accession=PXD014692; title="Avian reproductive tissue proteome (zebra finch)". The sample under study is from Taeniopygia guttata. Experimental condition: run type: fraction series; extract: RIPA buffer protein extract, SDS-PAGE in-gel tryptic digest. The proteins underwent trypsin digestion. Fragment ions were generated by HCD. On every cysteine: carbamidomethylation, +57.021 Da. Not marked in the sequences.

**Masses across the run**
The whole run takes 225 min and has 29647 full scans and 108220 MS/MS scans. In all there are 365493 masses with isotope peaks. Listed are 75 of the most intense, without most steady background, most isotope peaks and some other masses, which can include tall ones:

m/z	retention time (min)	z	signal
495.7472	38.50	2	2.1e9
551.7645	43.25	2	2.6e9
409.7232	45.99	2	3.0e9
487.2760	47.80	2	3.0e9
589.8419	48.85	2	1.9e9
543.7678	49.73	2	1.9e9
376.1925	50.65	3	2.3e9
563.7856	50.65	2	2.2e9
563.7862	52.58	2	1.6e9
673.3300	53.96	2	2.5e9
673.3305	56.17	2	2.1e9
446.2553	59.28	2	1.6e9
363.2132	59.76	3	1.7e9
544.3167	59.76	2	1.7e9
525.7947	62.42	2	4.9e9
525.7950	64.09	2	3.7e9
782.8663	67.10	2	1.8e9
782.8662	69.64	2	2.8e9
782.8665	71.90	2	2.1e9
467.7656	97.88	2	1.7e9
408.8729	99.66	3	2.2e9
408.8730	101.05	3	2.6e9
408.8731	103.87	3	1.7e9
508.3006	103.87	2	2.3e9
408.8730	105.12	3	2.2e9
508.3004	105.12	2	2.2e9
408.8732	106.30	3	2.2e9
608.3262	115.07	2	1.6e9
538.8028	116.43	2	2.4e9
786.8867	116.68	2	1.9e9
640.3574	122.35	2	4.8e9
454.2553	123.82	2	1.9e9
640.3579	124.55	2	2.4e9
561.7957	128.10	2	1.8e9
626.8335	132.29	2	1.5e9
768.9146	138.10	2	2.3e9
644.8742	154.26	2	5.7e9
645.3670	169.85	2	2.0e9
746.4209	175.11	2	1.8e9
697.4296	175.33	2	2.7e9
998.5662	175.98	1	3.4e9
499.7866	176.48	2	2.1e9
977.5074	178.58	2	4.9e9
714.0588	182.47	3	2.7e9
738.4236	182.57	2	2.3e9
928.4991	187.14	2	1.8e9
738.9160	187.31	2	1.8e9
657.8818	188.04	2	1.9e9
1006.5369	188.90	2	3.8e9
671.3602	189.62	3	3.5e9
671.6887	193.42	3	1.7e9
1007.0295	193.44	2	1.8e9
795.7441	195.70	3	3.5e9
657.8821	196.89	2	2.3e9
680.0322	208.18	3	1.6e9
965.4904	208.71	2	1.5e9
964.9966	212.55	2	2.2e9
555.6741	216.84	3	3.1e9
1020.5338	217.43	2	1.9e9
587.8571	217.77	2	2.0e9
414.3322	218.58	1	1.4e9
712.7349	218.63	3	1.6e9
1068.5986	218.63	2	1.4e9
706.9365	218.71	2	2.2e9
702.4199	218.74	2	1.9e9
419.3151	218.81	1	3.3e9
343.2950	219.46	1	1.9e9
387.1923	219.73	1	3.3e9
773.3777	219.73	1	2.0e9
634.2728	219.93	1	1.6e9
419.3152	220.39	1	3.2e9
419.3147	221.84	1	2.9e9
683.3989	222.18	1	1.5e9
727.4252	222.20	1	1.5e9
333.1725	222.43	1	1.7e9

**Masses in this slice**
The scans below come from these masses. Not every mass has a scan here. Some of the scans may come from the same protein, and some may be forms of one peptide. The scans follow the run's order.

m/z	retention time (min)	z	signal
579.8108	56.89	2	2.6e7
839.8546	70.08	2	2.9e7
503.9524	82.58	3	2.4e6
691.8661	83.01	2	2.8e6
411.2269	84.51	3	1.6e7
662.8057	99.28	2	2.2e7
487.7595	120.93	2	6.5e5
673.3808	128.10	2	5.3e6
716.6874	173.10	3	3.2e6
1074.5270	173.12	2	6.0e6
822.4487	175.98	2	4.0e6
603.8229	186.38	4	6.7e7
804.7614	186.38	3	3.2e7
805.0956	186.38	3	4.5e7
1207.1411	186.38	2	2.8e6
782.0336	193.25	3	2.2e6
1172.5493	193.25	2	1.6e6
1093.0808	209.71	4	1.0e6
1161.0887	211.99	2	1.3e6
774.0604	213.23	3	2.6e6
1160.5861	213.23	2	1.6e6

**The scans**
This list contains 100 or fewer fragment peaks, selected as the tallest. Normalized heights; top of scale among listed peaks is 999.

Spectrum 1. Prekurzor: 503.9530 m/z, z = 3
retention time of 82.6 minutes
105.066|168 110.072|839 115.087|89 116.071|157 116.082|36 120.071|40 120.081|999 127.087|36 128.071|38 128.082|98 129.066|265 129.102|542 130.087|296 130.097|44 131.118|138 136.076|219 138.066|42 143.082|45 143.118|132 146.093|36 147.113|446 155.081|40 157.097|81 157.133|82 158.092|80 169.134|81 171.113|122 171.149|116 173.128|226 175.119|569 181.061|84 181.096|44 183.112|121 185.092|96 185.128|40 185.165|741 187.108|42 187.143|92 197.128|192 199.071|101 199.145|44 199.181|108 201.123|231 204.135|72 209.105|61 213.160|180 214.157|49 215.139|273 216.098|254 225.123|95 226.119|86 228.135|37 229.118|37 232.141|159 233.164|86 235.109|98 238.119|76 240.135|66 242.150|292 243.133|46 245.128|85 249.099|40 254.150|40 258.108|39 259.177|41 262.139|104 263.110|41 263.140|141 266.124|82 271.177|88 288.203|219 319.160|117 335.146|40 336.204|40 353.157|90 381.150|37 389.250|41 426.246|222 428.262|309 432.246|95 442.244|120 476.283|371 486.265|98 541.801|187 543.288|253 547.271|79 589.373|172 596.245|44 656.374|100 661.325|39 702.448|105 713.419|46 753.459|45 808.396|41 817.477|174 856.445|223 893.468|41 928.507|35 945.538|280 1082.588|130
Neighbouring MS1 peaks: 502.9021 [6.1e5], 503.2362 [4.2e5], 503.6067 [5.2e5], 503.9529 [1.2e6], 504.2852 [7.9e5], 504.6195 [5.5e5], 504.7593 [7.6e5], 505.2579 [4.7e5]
Top candidate: VLSQHQDLLSTIR
How sure: confident
Runners-up: nothing close
Protein: ATP synthase subunit alpha (ATP5F1A, A0A674H3Q4)
Identified fragments: {"110.072": "H immonium", "158.092": "y1-NH3", "175.119": "y1", "185.165": "a2", "213.160": "b2", "271.177": "y2-NH3", "288.203": "y2", "335.146": "int. SQH-H2O", "353.157": "int. SQH", "381.150": "int. HQD", "389.250": "y3", "476.283": "y4", "541.801": "y9²⁺", "589.373": "y5", "702.448": "y6", "808.396": "b7", "817.477": "y7", "928.507": "y8-NH3", "945.538": "y8", "1082.588": "y9"}

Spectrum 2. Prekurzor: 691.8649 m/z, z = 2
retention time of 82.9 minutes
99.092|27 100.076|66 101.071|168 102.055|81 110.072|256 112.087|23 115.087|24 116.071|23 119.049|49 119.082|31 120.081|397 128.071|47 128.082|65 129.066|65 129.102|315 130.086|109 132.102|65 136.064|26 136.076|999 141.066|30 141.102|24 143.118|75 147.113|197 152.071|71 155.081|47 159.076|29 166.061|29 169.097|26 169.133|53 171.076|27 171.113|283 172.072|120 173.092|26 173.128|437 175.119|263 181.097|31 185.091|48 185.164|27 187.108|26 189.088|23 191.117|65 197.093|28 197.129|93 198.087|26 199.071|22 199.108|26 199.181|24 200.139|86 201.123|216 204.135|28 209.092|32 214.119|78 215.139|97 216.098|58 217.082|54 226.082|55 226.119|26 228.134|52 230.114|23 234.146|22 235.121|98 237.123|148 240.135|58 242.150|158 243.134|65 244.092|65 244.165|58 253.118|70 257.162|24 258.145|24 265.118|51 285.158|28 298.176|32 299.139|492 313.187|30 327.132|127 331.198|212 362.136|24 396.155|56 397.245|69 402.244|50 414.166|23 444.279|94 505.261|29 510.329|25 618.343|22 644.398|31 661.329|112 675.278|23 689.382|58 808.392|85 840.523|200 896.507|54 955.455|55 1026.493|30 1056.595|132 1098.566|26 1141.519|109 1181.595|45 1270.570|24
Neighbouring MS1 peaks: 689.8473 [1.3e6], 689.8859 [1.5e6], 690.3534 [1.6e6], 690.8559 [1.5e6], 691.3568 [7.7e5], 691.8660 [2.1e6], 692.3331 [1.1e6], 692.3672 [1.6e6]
Top candidate: YYSEPVTVLPSK
How sure: confident
Runners-up: nothing close
Protein: Guided entry of tail-anchored proteins factor 1 (GET1, H0Z3X0)
Identified fragments: {"102.055": "E immonium", "129.102": "y1-H2O", "130.086": "y1-NH3", "136.076": "Y immonium", "147.113": "y1", "234.146": "y2", "298.176": "int. PVT", "299.139": "a2", "313.187": "y3-H2O", "327.132": "b2", "331.198": "y3", "396.155": "b3-H2O", "397.245": "int. PVTV", "414.166": "b3", "444.279": "y4", "510.329": "int. PVTVL", "644.398": "y6", "840.523": "y8", "1056.595": "y10"}

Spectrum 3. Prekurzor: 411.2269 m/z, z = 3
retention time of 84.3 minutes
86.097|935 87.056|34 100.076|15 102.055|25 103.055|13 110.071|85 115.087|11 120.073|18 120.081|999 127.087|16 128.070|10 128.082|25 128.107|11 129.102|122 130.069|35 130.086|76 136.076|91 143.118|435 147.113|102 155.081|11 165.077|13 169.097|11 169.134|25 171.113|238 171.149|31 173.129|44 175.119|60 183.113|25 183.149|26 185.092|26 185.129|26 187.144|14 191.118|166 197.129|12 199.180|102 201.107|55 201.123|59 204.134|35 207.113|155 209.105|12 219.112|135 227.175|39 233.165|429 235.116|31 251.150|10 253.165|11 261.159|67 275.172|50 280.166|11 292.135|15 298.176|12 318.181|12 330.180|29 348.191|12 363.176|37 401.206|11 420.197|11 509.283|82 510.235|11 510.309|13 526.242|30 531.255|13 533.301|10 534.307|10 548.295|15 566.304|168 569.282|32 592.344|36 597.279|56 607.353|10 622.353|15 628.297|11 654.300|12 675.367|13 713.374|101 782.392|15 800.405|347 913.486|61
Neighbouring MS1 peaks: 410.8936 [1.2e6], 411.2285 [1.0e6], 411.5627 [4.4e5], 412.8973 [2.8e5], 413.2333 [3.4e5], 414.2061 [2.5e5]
Top candidate: VAFISFGPHAGK isolated at M+1
How sure: confident
Runners-up: nothing close
Protein: Large ribosomal subunit protein eL14 (RPL14, B5FXD9)
Identified fragments: {"86.097": "L/I immonium", "110.071": "H immonium", "120.081": "F immonium", "127.087": "int. GP-CO", "129.102": "y1-H2O", "130.086": "y1-NH3", "143.118": "a2", "147.113": "y1", "155.081": "int. GP", "171.113": "b2", "173.129": "int. IS-CO", "183.113": "int. IS-H2O", "191.118": "int. AF-CO", "201.123": "int. IS", "204.134": "y2", "209.105": "int. HA", "219.112": "int. AF", "233.165": "int. FI-CO", "235.116": "int. PH", "261.159": "int. FI", "275.172": "y3", "318.181": "b3", "330.180": "int. FIS-H2O", "348.191": "int. FIS", "363.176": "int. GPHA", "509.283": "y5", "566.304": "y6", "713.374": "y7", "782.392": "y8-H2O", "800.405": "y8", "913.486": "y9"}

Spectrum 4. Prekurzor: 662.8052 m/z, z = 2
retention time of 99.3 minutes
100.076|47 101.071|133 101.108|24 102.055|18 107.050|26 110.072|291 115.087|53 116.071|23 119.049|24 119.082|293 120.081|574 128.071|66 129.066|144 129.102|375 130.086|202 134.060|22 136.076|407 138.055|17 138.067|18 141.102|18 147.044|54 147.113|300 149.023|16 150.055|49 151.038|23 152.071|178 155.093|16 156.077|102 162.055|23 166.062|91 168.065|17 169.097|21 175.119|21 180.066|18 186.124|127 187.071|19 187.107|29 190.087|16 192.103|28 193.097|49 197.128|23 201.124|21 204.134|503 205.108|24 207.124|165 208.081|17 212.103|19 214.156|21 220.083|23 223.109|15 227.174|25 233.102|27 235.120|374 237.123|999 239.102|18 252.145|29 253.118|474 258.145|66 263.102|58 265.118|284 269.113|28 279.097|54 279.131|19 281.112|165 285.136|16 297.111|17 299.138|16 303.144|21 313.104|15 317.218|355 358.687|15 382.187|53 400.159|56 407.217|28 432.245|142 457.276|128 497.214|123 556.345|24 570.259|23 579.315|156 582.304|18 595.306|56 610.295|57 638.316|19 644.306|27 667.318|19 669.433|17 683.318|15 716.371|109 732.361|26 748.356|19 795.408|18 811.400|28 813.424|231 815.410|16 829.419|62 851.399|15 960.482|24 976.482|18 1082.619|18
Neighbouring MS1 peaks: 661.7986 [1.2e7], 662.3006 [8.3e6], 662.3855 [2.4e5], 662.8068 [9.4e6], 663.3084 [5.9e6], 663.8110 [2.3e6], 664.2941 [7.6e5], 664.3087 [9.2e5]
Top candidate: no reliable match

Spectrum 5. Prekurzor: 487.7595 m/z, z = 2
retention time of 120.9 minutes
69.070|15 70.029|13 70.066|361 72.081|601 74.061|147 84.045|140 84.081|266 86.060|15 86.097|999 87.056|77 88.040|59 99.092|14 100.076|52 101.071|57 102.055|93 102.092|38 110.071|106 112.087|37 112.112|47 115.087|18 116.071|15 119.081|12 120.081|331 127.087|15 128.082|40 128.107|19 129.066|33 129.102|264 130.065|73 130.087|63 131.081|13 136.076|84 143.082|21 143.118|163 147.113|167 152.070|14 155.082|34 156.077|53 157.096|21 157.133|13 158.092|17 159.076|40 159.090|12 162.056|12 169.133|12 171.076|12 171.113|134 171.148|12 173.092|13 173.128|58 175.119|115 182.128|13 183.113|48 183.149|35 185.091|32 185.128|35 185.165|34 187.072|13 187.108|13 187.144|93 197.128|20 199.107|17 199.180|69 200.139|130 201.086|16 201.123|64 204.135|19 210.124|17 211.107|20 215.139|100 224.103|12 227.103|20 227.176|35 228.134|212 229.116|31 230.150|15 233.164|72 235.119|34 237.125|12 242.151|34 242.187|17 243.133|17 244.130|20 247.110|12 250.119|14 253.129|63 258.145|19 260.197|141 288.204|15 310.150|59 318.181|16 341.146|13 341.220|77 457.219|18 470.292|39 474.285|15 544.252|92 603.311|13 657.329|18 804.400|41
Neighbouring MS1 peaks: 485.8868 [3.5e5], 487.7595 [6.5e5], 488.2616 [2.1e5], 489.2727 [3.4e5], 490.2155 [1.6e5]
Top candidate: VAFISFGPH
How sure: probable
Runners-up: nothing close
Protein: Large ribosomal subunit protein eL14 (RPL14, B5FXD9)
Identified fragments: {"70.066": "P immonium", "72.081": "V immonium", "86.097": "L/I immonium", "110.071": "H immonium", "120.081": "F immonium", "127.087": "int. GP-CO", "143.118": "a2", "155.082": "int. GP", "156.077": "y1", "171.113": "b2", "173.128": "int. IS-CO", "183.113": "int. IS-H2O", "201.123": "int. IS", "235.119": "y2-H2O", "253.129": "y2", "310.150": "y3", "318.181": "b3", "457.219": "y4", "544.252": "y5", "657.329": "y6", "804.400": "y7"}

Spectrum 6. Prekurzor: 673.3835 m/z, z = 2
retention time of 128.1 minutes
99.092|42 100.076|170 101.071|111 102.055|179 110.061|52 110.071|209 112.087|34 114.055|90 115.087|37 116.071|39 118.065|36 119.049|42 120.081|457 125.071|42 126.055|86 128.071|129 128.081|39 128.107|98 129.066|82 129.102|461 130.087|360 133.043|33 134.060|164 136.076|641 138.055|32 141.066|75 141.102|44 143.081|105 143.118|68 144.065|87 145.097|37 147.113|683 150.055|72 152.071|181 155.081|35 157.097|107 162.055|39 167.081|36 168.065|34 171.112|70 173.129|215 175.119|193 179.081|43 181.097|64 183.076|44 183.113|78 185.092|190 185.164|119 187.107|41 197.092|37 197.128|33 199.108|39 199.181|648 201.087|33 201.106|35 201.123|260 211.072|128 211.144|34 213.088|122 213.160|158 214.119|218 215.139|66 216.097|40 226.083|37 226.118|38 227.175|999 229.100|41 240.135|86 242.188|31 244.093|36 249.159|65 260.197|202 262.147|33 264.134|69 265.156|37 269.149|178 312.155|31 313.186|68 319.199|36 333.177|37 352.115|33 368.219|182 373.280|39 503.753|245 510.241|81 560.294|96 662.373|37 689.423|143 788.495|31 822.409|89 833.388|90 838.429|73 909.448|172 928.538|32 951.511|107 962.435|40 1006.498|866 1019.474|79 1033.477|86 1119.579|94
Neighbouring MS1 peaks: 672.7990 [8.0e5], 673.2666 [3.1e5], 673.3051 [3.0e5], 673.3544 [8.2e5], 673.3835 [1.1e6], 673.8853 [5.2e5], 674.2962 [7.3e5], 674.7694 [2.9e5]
Top candidate: ILLPSCSSLISR
How sure: likely
Runners-up: nothing close
Protein: Guided entry of tail-anchored proteins factor 1 (GET1, H0Z3X0), if the peptide is right
Identified fragments: {"112.087": "R-NH3 immonium", "133.043": "C(cam) immonium", "175.119": "y1", "199.181": "a2", "227.175": "b2", "262.147": "y2", "503.753": "y9²⁺", "560.294": "y10²⁺", "662.373": "y6", "822.409": "y7", "909.448": "y8", "1006.498": "y9", "1119.579": "y10"}

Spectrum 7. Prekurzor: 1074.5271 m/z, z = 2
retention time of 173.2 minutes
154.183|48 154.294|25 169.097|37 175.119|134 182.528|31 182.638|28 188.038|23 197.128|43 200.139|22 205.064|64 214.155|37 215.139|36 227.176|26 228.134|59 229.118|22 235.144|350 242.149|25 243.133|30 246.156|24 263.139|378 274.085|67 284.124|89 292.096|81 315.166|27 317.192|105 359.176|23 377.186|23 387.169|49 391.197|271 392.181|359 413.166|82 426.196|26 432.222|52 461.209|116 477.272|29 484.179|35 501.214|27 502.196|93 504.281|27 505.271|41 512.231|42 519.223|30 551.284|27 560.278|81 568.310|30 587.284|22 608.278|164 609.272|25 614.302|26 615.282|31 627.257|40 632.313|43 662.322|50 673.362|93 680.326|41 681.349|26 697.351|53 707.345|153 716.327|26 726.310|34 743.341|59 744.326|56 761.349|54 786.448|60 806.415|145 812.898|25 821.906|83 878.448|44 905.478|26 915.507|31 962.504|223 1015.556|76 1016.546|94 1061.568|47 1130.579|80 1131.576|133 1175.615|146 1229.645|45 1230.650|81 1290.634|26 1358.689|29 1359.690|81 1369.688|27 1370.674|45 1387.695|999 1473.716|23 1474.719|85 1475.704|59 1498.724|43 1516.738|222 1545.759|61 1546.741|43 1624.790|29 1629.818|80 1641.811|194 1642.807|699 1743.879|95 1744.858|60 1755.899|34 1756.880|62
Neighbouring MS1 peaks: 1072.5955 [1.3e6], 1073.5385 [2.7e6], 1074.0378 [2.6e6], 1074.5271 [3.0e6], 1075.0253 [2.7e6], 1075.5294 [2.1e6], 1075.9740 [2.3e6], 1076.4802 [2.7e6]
Top candidate: GM[+15.9949]SLNLEPDNVGVVVFGNDR
How sure: confident
Runners-up: nothing close
Protein: ATP synthase subunit alpha (ATP5F1A, A0A674H3Q4)
Identified fragments: {"175.119": "y1", "205.064": "b2", "274.085": "b3-H2O", "292.096": "b3", "315.166": "int. SLN", "387.169": "b4-H2O", "426.196": "int. PDNV", "461.209": "y4", "501.214": "b5-H2O", "502.196": "b5-NH3", "519.223": "b5", "568.310": "b6-CH4SO", "608.278": "y5", "614.302": "b6-H2O", "615.282": "b6-NH3", "632.313": "b6", "697.351": "b7-CH4SO", "707.345": "y6", "743.341": "b7-H2O", "744.326": "b7-NH3", "761.349": "b7", "806.415": "y7", "905.478": "y8", "962.504": "y9", "1061.568": "y10", "1175.615": "y11", "1290.634": "y12", "1369.688": "y13-H2O", "1370.674": "y13-NH3", "1387.695": "y13", "1498.724": "y14-H2O", "1516.738": "y14", "1629.818": "y15", "1743.879": "y16", "1744.858": "b17"}

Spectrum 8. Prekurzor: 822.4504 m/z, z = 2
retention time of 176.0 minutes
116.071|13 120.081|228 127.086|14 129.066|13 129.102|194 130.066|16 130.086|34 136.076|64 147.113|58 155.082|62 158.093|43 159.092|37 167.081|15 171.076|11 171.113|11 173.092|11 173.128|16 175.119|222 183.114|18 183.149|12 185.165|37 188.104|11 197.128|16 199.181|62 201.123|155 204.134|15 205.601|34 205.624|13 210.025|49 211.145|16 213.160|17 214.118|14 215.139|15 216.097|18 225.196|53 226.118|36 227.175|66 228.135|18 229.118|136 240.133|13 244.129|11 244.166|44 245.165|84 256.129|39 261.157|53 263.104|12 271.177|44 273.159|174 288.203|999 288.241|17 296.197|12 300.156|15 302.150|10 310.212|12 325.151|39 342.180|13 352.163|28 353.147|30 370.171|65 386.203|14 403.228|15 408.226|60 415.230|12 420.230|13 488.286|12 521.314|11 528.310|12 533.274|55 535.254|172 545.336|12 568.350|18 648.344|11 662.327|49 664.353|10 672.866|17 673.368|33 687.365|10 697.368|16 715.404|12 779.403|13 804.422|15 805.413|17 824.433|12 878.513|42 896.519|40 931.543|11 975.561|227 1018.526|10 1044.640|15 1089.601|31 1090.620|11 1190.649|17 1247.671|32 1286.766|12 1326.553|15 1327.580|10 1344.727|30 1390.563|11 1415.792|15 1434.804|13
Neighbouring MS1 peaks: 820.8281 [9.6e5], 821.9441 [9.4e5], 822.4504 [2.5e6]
Top candidate: DLAPGTNPPFLLFNK
How sure: probable
Runners-up: nothing close
Protein: Chloride intracellular channel protein 2 (LOC100229375, H0Z3C3)
Identified fragments: {"120.081": "F immonium", "129.102": "y1-H2O", "130.086": "y1-NH3", "147.113": "y1", "201.123": "a2", "226.118": "int. APG", "229.118": "b2", "244.129": "y2-NH3", "256.129": "int. PGT", "261.157": "y2", "300.156": "b3", "342.180": "int. PPF", "370.171": "int. PGTN", "408.226": "y3", "488.286": "y8²⁺", "521.314": "y4", "568.350": "int. PPFLL", "664.353": "y12-NH3²⁺", "672.866": "y12²⁺", "878.513": "y7", "975.561": "y8", "1089.601": "y9", "1190.649": "y10", "1247.671": "y11", "1344.727": "y12", "1415.792": "y13"}

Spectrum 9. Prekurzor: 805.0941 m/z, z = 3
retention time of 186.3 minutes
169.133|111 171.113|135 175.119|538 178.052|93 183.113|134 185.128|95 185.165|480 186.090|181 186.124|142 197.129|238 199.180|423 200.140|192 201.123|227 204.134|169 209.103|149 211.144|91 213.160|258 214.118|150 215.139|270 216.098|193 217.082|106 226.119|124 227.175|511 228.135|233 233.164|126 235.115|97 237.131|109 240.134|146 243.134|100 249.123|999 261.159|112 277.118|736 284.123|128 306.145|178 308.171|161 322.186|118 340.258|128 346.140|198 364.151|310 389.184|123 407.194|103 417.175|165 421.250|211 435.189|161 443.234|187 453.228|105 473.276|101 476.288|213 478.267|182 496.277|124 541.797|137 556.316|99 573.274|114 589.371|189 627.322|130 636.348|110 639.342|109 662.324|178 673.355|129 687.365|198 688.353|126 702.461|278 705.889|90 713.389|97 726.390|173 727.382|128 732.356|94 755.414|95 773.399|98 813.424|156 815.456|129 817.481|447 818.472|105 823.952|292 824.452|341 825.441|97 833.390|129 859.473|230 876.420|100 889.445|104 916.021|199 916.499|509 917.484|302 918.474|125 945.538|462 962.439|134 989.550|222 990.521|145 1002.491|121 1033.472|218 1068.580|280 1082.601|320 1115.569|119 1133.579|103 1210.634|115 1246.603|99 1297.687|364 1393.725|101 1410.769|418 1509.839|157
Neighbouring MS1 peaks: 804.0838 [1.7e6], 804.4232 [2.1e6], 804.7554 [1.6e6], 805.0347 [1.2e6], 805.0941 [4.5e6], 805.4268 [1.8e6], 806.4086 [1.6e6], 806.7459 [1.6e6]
Top candidate: FESAFLAHVLSQHQDLLSTIR isolated at M+1
How sure: confident
Runners-up: nothing close
Protein: ATP synthase subunit alpha (ATP5F1A, A0A674H3Q4)
Identified fragments: {"175.119": "y1", "183.113": "int. LS-H2O", "185.128": "int. LA", "185.165": "int. VL-CO", "186.124": "y3-H2O²⁺", "197.129": "int. TI-H2O", "199.180": "int. LL-CO", "201.123": "int. LS", "209.103": "int. AH", "213.160": "int. VL", "215.139": "int. TI", "216.098": "int. SQ", "217.082": "int. ES", "227.175": "int. LL", "233.164": "int. FL-CO", "249.123": "a2", "261.159": "int. FL", "277.118": "b2", "306.145": "int. SAF", "308.171": "int. AHV", "322.186": "int. LAH", "346.140": "b3-H2O", "364.151": "b3", "407.194": "a4", "417.175": "b4-H2O", "435.189": "b4", "473.276": "y8²⁺", "476.288": "y4", "541.797": "y9²⁺", "589.371": "y5", "702.461": "y6", "705.889": "y12²⁺", "755.414": "y13²⁺", "817.481": "y7", "823.952": "y14²⁺", "824.452": "y14²⁺ iso1", "859.473": "y15²⁺", "916.021": "y16²⁺", "945.538": "y8", "989.550": "y17²⁺", "1002.491": "b9", "1068.580": "y19²⁺", "1082.601": "y9", "1210.634": "y10", "1297.687": "y11", "1393.725": "y12-NH3", "1410.769": "y12", "1509.839": "y13"}

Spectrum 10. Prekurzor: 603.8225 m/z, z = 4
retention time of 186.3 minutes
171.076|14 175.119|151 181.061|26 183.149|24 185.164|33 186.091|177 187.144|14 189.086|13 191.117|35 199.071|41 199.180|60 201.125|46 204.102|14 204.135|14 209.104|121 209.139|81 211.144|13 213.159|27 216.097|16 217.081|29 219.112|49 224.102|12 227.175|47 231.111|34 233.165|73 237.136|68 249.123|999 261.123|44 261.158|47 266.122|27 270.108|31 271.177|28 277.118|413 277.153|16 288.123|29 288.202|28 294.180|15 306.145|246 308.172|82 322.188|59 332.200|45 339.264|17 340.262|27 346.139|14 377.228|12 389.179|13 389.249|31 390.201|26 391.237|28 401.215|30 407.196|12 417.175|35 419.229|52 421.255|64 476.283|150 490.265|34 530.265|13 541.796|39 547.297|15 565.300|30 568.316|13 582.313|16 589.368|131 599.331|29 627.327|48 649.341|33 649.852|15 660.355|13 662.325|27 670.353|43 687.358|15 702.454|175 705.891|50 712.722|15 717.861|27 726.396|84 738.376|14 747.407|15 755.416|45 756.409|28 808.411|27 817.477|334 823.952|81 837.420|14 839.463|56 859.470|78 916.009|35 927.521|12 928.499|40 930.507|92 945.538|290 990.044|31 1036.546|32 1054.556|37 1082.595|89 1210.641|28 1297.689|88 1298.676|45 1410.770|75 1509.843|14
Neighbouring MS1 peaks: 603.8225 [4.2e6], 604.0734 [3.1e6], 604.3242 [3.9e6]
Against scan 1, the neutral mass is about 902.42 Da heavier. Recurring here: that scan's y3, y4, y5, y6, y7, y8, y9 and y9²⁺.
Top candidate: FESAFLAHVLSQHQDLLSTIR
How sure: confident
Runners-up: nothing close
Protein: ATP synthase subunit alpha (ATP5F1A, A0A674H3Q4)
Identified fragments: {"171.076": "int. ST-H2O", "175.119": "y1", "185.164": "int. VL-CO", "189.086": "int. ST", "191.117": "int. AF-CO", "199.071": "int. ES-H2O", "199.180": "int. LL-CO", "201.125": "int. LS", "209.104": "int. AH", "209.139": "int. HV-CO", "213.159": "int. VL", "216.097": "int. SQ", "217.081": "int. ES", "219.112": "int. AF", "227.175": "int. LL", "233.165": "int. FL-CO", "237.136": "int. HV", "249.123": "a2", "261.158": "int. FL", "266.122": "int. QH", "271.177": "y2-NH3", "277.118": "b2", "288.202": "y2", "306.145": "int. SAF", "308.172": "int. AHV", "322.188": "int. LAH", "346.139": "b3-H2O", "389.249": "y3", "417.175": "b4-H2O", "419.229": "int. SAFL", "421.255": "int. LAHV", "476.283": "y4", "541.796": "y9²⁺", "589.368": "y5", "649.341": "y11²⁺", "702.454": "y6", "705.891": "y12²⁺", "712.722": "y19³⁺", "755.416": "y13²⁺", "817.477": "y7", "823.952": "y14²⁺", "859.470": "y15²⁺", "916.009": "y16²⁺", "927.521": "y8-H2O", "928.499": "y8-NH3", "945.538": "y8", "1082.595": "y9", "1210.641": "y10", "1297.689": "y11", "1410.770": "y12", "1509.843": "y13"}

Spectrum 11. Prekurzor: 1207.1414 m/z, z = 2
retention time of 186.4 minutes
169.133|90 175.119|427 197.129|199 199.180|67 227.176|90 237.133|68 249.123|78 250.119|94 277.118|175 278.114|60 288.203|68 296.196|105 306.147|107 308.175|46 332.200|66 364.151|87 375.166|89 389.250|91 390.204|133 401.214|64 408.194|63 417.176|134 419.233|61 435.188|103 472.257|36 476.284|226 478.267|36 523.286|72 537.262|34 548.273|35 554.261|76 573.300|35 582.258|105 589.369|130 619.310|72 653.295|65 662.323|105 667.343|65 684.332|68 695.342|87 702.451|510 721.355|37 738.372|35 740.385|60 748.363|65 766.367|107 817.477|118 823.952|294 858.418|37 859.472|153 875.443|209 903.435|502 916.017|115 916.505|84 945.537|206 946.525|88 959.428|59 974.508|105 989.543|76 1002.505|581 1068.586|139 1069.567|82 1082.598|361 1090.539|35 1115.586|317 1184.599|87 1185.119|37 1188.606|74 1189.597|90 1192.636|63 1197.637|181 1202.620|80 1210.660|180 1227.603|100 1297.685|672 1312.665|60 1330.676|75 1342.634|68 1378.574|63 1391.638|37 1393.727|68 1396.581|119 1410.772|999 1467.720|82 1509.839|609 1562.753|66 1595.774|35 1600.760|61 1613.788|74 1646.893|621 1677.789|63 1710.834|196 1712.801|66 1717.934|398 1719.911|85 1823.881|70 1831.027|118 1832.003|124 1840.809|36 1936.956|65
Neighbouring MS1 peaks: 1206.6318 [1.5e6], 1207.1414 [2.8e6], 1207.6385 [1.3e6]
Top candidate: FESAFLAHVLSQHQDLLSTIR isolated at M+1
How sure: confident
Runners-up: nothing close
Protein: ATP synthase subunit alpha (ATP5F1A, A0A674H3Q4)
Identified fragments: {"175.119": "y1", "199.180": "int. LL-CO", "227.176": "int. LL", "237.133": "int. HV", "249.123": "a2", "277.118": "b2", "288.203": "y2", "306.147": "int. SAF", "332.200": "int. AFL", "364.151": "b3", "389.250": "y3", "417.176": "b4-H2O", "435.188": "b4", "476.284": "y4", "554.261": "a5", "582.258": "b5", "589.369": "y5", "667.343": "a6", "695.342": "b6", "702.451": "y6", "748.363": "b7-H2O", "766.367": "b7", "817.477": "y7", "823.952": "y14²⁺", "859.472": "y15²⁺", "875.443": "a8", "903.435": "b8", "916.017": "y16²⁺", "945.537": "y8", "974.508": "a9", "989.543": "y17²⁺", "1002.505": "b9", "1068.586": "y19²⁺", "1082.598": "y9", "1115.586": "b10", "1184.599": "b11-H2O", "1192.636": "y10-H2O", "1197.637": "parent-H2O²⁺", "1202.620": "b11", "1210.660": "y10", "1297.685": "y11", "1312.665": "b12-H2O", "1330.676": "b12", "1393.727": "y12-NH3", "1410.772": "y12", "1467.720": "b13", "1509.839": "y13", "1646.893": "y14", "1710.834": "b15", "1717.934": "y15", "1831.027": "y16"}

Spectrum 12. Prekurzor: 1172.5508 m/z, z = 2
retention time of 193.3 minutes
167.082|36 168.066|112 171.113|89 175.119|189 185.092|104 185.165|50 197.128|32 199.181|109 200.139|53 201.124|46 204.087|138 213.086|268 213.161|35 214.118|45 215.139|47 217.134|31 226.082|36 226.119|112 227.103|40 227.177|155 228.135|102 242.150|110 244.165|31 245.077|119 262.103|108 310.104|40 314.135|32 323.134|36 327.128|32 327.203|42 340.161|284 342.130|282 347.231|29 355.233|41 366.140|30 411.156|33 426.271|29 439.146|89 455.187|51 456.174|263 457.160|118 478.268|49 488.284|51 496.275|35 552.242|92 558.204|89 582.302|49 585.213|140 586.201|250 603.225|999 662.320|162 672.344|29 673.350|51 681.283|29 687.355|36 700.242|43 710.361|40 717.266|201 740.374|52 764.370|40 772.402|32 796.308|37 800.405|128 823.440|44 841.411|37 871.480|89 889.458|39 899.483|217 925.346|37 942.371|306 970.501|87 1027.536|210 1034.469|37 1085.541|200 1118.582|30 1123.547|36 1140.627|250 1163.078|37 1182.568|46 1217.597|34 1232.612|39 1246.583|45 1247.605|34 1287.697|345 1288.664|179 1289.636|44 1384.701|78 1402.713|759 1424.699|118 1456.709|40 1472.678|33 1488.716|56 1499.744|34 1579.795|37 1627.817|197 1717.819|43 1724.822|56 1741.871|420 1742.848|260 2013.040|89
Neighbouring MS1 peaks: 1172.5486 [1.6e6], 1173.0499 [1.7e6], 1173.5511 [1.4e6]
Top candidate: GLFPFTHVQLFDPQNPDENE
How sure: confident
Runners-up: nothing close
Protein: Crk-like protein (CRKL, A0A674H0B5)
Identified fragments: {"171.113": "b2", "185.092": "int. DP-CO", "200.139": "int. VQ-CO", "213.086": "int. DP", "226.119": "int. PQ", "228.135": "int. VQ", "242.150": "int. QL", "245.077": "y2-NH3", "262.103": "y2", "327.128": "int. NPD", "340.161": "int. PQN", "342.130": "int. PDE", "455.187": "int. DPQN", "456.174": "int. NPDE", "488.284": "int. VQLF", "552.242": "int. PQNPD", "582.302": "int. PFTHV", "585.213": "y5-H2O", "586.201": "y5-NH3", "603.225": "y5", "681.283": "int. PQNPDE", "700.242": "y6-NH3", "710.361": "int. PFTHVQ", "717.266": "y6", "800.405": "b7", "871.480": "a8", "899.483": "b8", "925.346": "y8-NH3", "942.371": "y8", "1027.536": "b9", "1140.627": "b10", "1287.697": "b11", "1384.701": "b12-H2O", "1402.713": "b12", "1499.744": "b13", "1627.817": "b14", "1724.822": "b15-NH3", "1741.871": "b15"}

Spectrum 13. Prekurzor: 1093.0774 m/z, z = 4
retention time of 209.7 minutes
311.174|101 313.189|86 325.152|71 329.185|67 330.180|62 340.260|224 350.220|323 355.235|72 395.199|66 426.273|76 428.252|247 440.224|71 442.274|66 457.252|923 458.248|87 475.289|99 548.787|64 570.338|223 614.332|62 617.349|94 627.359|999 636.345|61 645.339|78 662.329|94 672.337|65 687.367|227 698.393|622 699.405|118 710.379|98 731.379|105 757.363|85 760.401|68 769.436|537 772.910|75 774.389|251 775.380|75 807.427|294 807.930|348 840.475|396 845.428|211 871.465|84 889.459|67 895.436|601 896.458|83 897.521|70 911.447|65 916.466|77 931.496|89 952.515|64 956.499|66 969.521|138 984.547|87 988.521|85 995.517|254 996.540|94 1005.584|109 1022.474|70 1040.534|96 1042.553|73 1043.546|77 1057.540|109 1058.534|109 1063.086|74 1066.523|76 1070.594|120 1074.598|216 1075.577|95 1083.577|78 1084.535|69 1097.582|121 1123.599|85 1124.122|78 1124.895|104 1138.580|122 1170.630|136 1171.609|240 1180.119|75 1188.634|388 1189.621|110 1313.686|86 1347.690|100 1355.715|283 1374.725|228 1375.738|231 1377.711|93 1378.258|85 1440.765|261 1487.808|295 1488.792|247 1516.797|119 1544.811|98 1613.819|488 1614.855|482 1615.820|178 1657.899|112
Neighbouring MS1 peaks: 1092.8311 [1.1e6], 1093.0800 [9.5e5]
Top candidate: no peptide assigned

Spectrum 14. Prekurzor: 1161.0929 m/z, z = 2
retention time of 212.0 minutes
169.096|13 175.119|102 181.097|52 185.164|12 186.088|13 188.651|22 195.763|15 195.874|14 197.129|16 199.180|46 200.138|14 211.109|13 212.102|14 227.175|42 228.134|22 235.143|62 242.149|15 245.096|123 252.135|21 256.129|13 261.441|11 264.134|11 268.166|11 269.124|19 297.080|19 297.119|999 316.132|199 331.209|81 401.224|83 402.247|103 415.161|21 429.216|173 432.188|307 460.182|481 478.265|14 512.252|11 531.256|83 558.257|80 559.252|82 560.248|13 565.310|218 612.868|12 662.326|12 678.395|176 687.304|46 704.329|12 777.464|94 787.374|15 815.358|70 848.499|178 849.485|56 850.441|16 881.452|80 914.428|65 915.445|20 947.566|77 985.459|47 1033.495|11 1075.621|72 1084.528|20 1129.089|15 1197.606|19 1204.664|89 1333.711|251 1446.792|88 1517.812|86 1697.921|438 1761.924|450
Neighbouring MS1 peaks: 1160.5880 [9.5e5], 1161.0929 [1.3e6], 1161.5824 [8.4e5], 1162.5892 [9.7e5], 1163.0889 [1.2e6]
Top candidate: QGQYVPMAIEEQVAVIYAGVR
How sure: probable
Runners-up: nothing close
Protein: ATP synthase subunit alpha (ATP5F1A, A0A674H3Q4)
Identified fragments: {"175.119": "y1", "186.088": "b2", "197.129": "int. VP", "200.138": "int. QV-CO", "228.134": "int. QV", "297.119": "b3-NH3", "331.209": "y3", "402.247": "y4", "460.182": "b4-NH3", "559.252": "b5-NH3", "565.310": "y5", "678.395": "y6", "777.464": "y7", "848.499": "y8", "947.566": "y9", "1075.621": "y10", "1204.664": "y11", "1333.711": "y12", "1446.792": "y13"}

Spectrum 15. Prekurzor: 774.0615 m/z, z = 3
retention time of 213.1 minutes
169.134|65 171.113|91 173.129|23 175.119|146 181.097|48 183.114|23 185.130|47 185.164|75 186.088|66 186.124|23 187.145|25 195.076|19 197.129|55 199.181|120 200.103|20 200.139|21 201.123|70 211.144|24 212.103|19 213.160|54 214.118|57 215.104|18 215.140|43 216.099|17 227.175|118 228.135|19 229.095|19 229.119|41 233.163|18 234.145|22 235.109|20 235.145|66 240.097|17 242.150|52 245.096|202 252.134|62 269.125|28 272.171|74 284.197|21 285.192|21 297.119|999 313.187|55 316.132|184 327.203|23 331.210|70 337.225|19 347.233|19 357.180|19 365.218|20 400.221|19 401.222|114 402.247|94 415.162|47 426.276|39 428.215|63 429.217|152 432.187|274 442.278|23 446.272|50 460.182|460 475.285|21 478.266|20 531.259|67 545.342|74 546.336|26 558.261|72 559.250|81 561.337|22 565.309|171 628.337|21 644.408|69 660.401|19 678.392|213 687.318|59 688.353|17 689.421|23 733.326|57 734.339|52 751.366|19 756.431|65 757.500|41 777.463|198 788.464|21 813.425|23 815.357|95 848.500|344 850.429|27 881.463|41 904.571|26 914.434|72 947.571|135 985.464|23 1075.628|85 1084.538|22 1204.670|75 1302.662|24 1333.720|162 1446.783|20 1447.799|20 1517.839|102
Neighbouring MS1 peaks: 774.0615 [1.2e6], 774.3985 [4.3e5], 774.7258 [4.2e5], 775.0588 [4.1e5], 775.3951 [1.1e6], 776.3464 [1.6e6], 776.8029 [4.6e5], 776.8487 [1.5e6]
Compared with scan 14, this peptide measures about 1.01 Da lighter. The peaks in common include that scan's y6, y7, y8, y9, y10, y11, y12 and y13.
Top candidate: [-17.0265]-QGQYVPM[+15.9949]AIEEQVAVIYAGVR
How sure: confident
Runners-up: nothing close
Protein: ATP synthase subunit alpha (ATP5F1A, A0A674H3Q4)
Identified fragments: {"169.134": "int. VP-CO", "171.113": "int. VA", "175.119": "y1", "185.130": "int. AI", "185.164": "int. VI-CO", "186.088": "int. GQ", "197.129": "int. VP", "200.139": "int. QV-CO", "213.160": "int. VI", "228.135": "int. QV", "235.109": "int. YA", "245.096": "int. PM[+15.9949]", "269.125": "a3", "284.197": "int. AVI", "297.119": "b3", "316.132": "int. PM[+15.9949]A", "331.210": "y3", "357.180": "int. EQV", "402.247": "y4", "428.215": "int. EQVA", "429.217": "int. PM[+15.9949]AI", "432.187": "a4", "460.182": "b4", "531.259": "a5", "558.261": "int. PM[+15.9949]AIE", "559.250": "b5", "565.309": "y5", "678.392": "y6", "777.463": "y7", "848.500": "y8", "881.463": "y16²⁺", "947.571": "y9", "1075.628": "y10", "1204.670": "y11", "1333.720": "y12", "1446.783": "y13", "1517.839": "y14"}

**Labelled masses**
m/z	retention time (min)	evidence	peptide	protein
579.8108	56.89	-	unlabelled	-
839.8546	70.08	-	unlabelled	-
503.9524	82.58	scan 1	VLSQHQDLLSTIR	ATP5F1A
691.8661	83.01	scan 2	YYSEPVTVLPSK	GET1
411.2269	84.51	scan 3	VAFISFGPHAGK isolated at M+1	RPL14
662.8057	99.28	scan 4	unlabelled	-
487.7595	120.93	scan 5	VAFISFGPH	RPL14
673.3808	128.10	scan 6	ILLPSCSSLISR (uncertain)	GET1, if the peptide is right
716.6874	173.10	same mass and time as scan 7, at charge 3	GM[+15.9949]SLNLEPDNVGVVVFGNDR	ATP5F1A
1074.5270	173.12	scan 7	GM[+15.9949]SLNLEPDNVGVVVFGNDR	ATP5F1A
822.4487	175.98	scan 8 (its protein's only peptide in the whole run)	DLAPGTNPPFLLFNK	Chloride intracellular channel protein 2 (H0Z3C3) (rests on one peptide)
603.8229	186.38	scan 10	FESAFLAHVLSQHQDLLSTIR	ATP5F1A
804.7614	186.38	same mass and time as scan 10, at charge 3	FESAFLAHVLSQHQDLLSTIR	ATP5F1A
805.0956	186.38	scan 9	FESAFLAHVLSQHQDLLSTIR isolated at M+1	ATP5F1A
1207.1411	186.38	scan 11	FESAFLAHVLSQHQDLLSTIR isolated at M+1	ATP5F1A
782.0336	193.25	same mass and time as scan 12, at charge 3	GLFPFTHVQLFDPQNPDENE	CRKL
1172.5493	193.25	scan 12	GLFPFTHVQLFDPQNPDENE	CRKL
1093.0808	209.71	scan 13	unlabelled	-
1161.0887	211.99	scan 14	QGQYVPMAIEEQVAVIYAGVR	ATP5F1A
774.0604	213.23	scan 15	[-17.0265]-QGQYVPM[+15.9949]AIEEQVAVIYAGVR	ATP5F1A
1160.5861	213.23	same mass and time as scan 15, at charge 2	[-17.0265]-QGQYVPM[+15.9949]AIEEQVAVIYAGVR	ATP5F1A

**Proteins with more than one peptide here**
- Scans 1, 7, 9, 10, 11, 14 and 15: 4 peptides of ATP synthase subunit alpha (ATP5F1A, A0A674H3Q4). These scans cover residues 136-155, 505-525 and 539-559 of its 585 residues.
- Scans 3 and 5: 2 peptides of Large ribosomal subunit protein eL14 (RPL14, B5FXD9). These scans cover residues 12-23 of its 175 residues.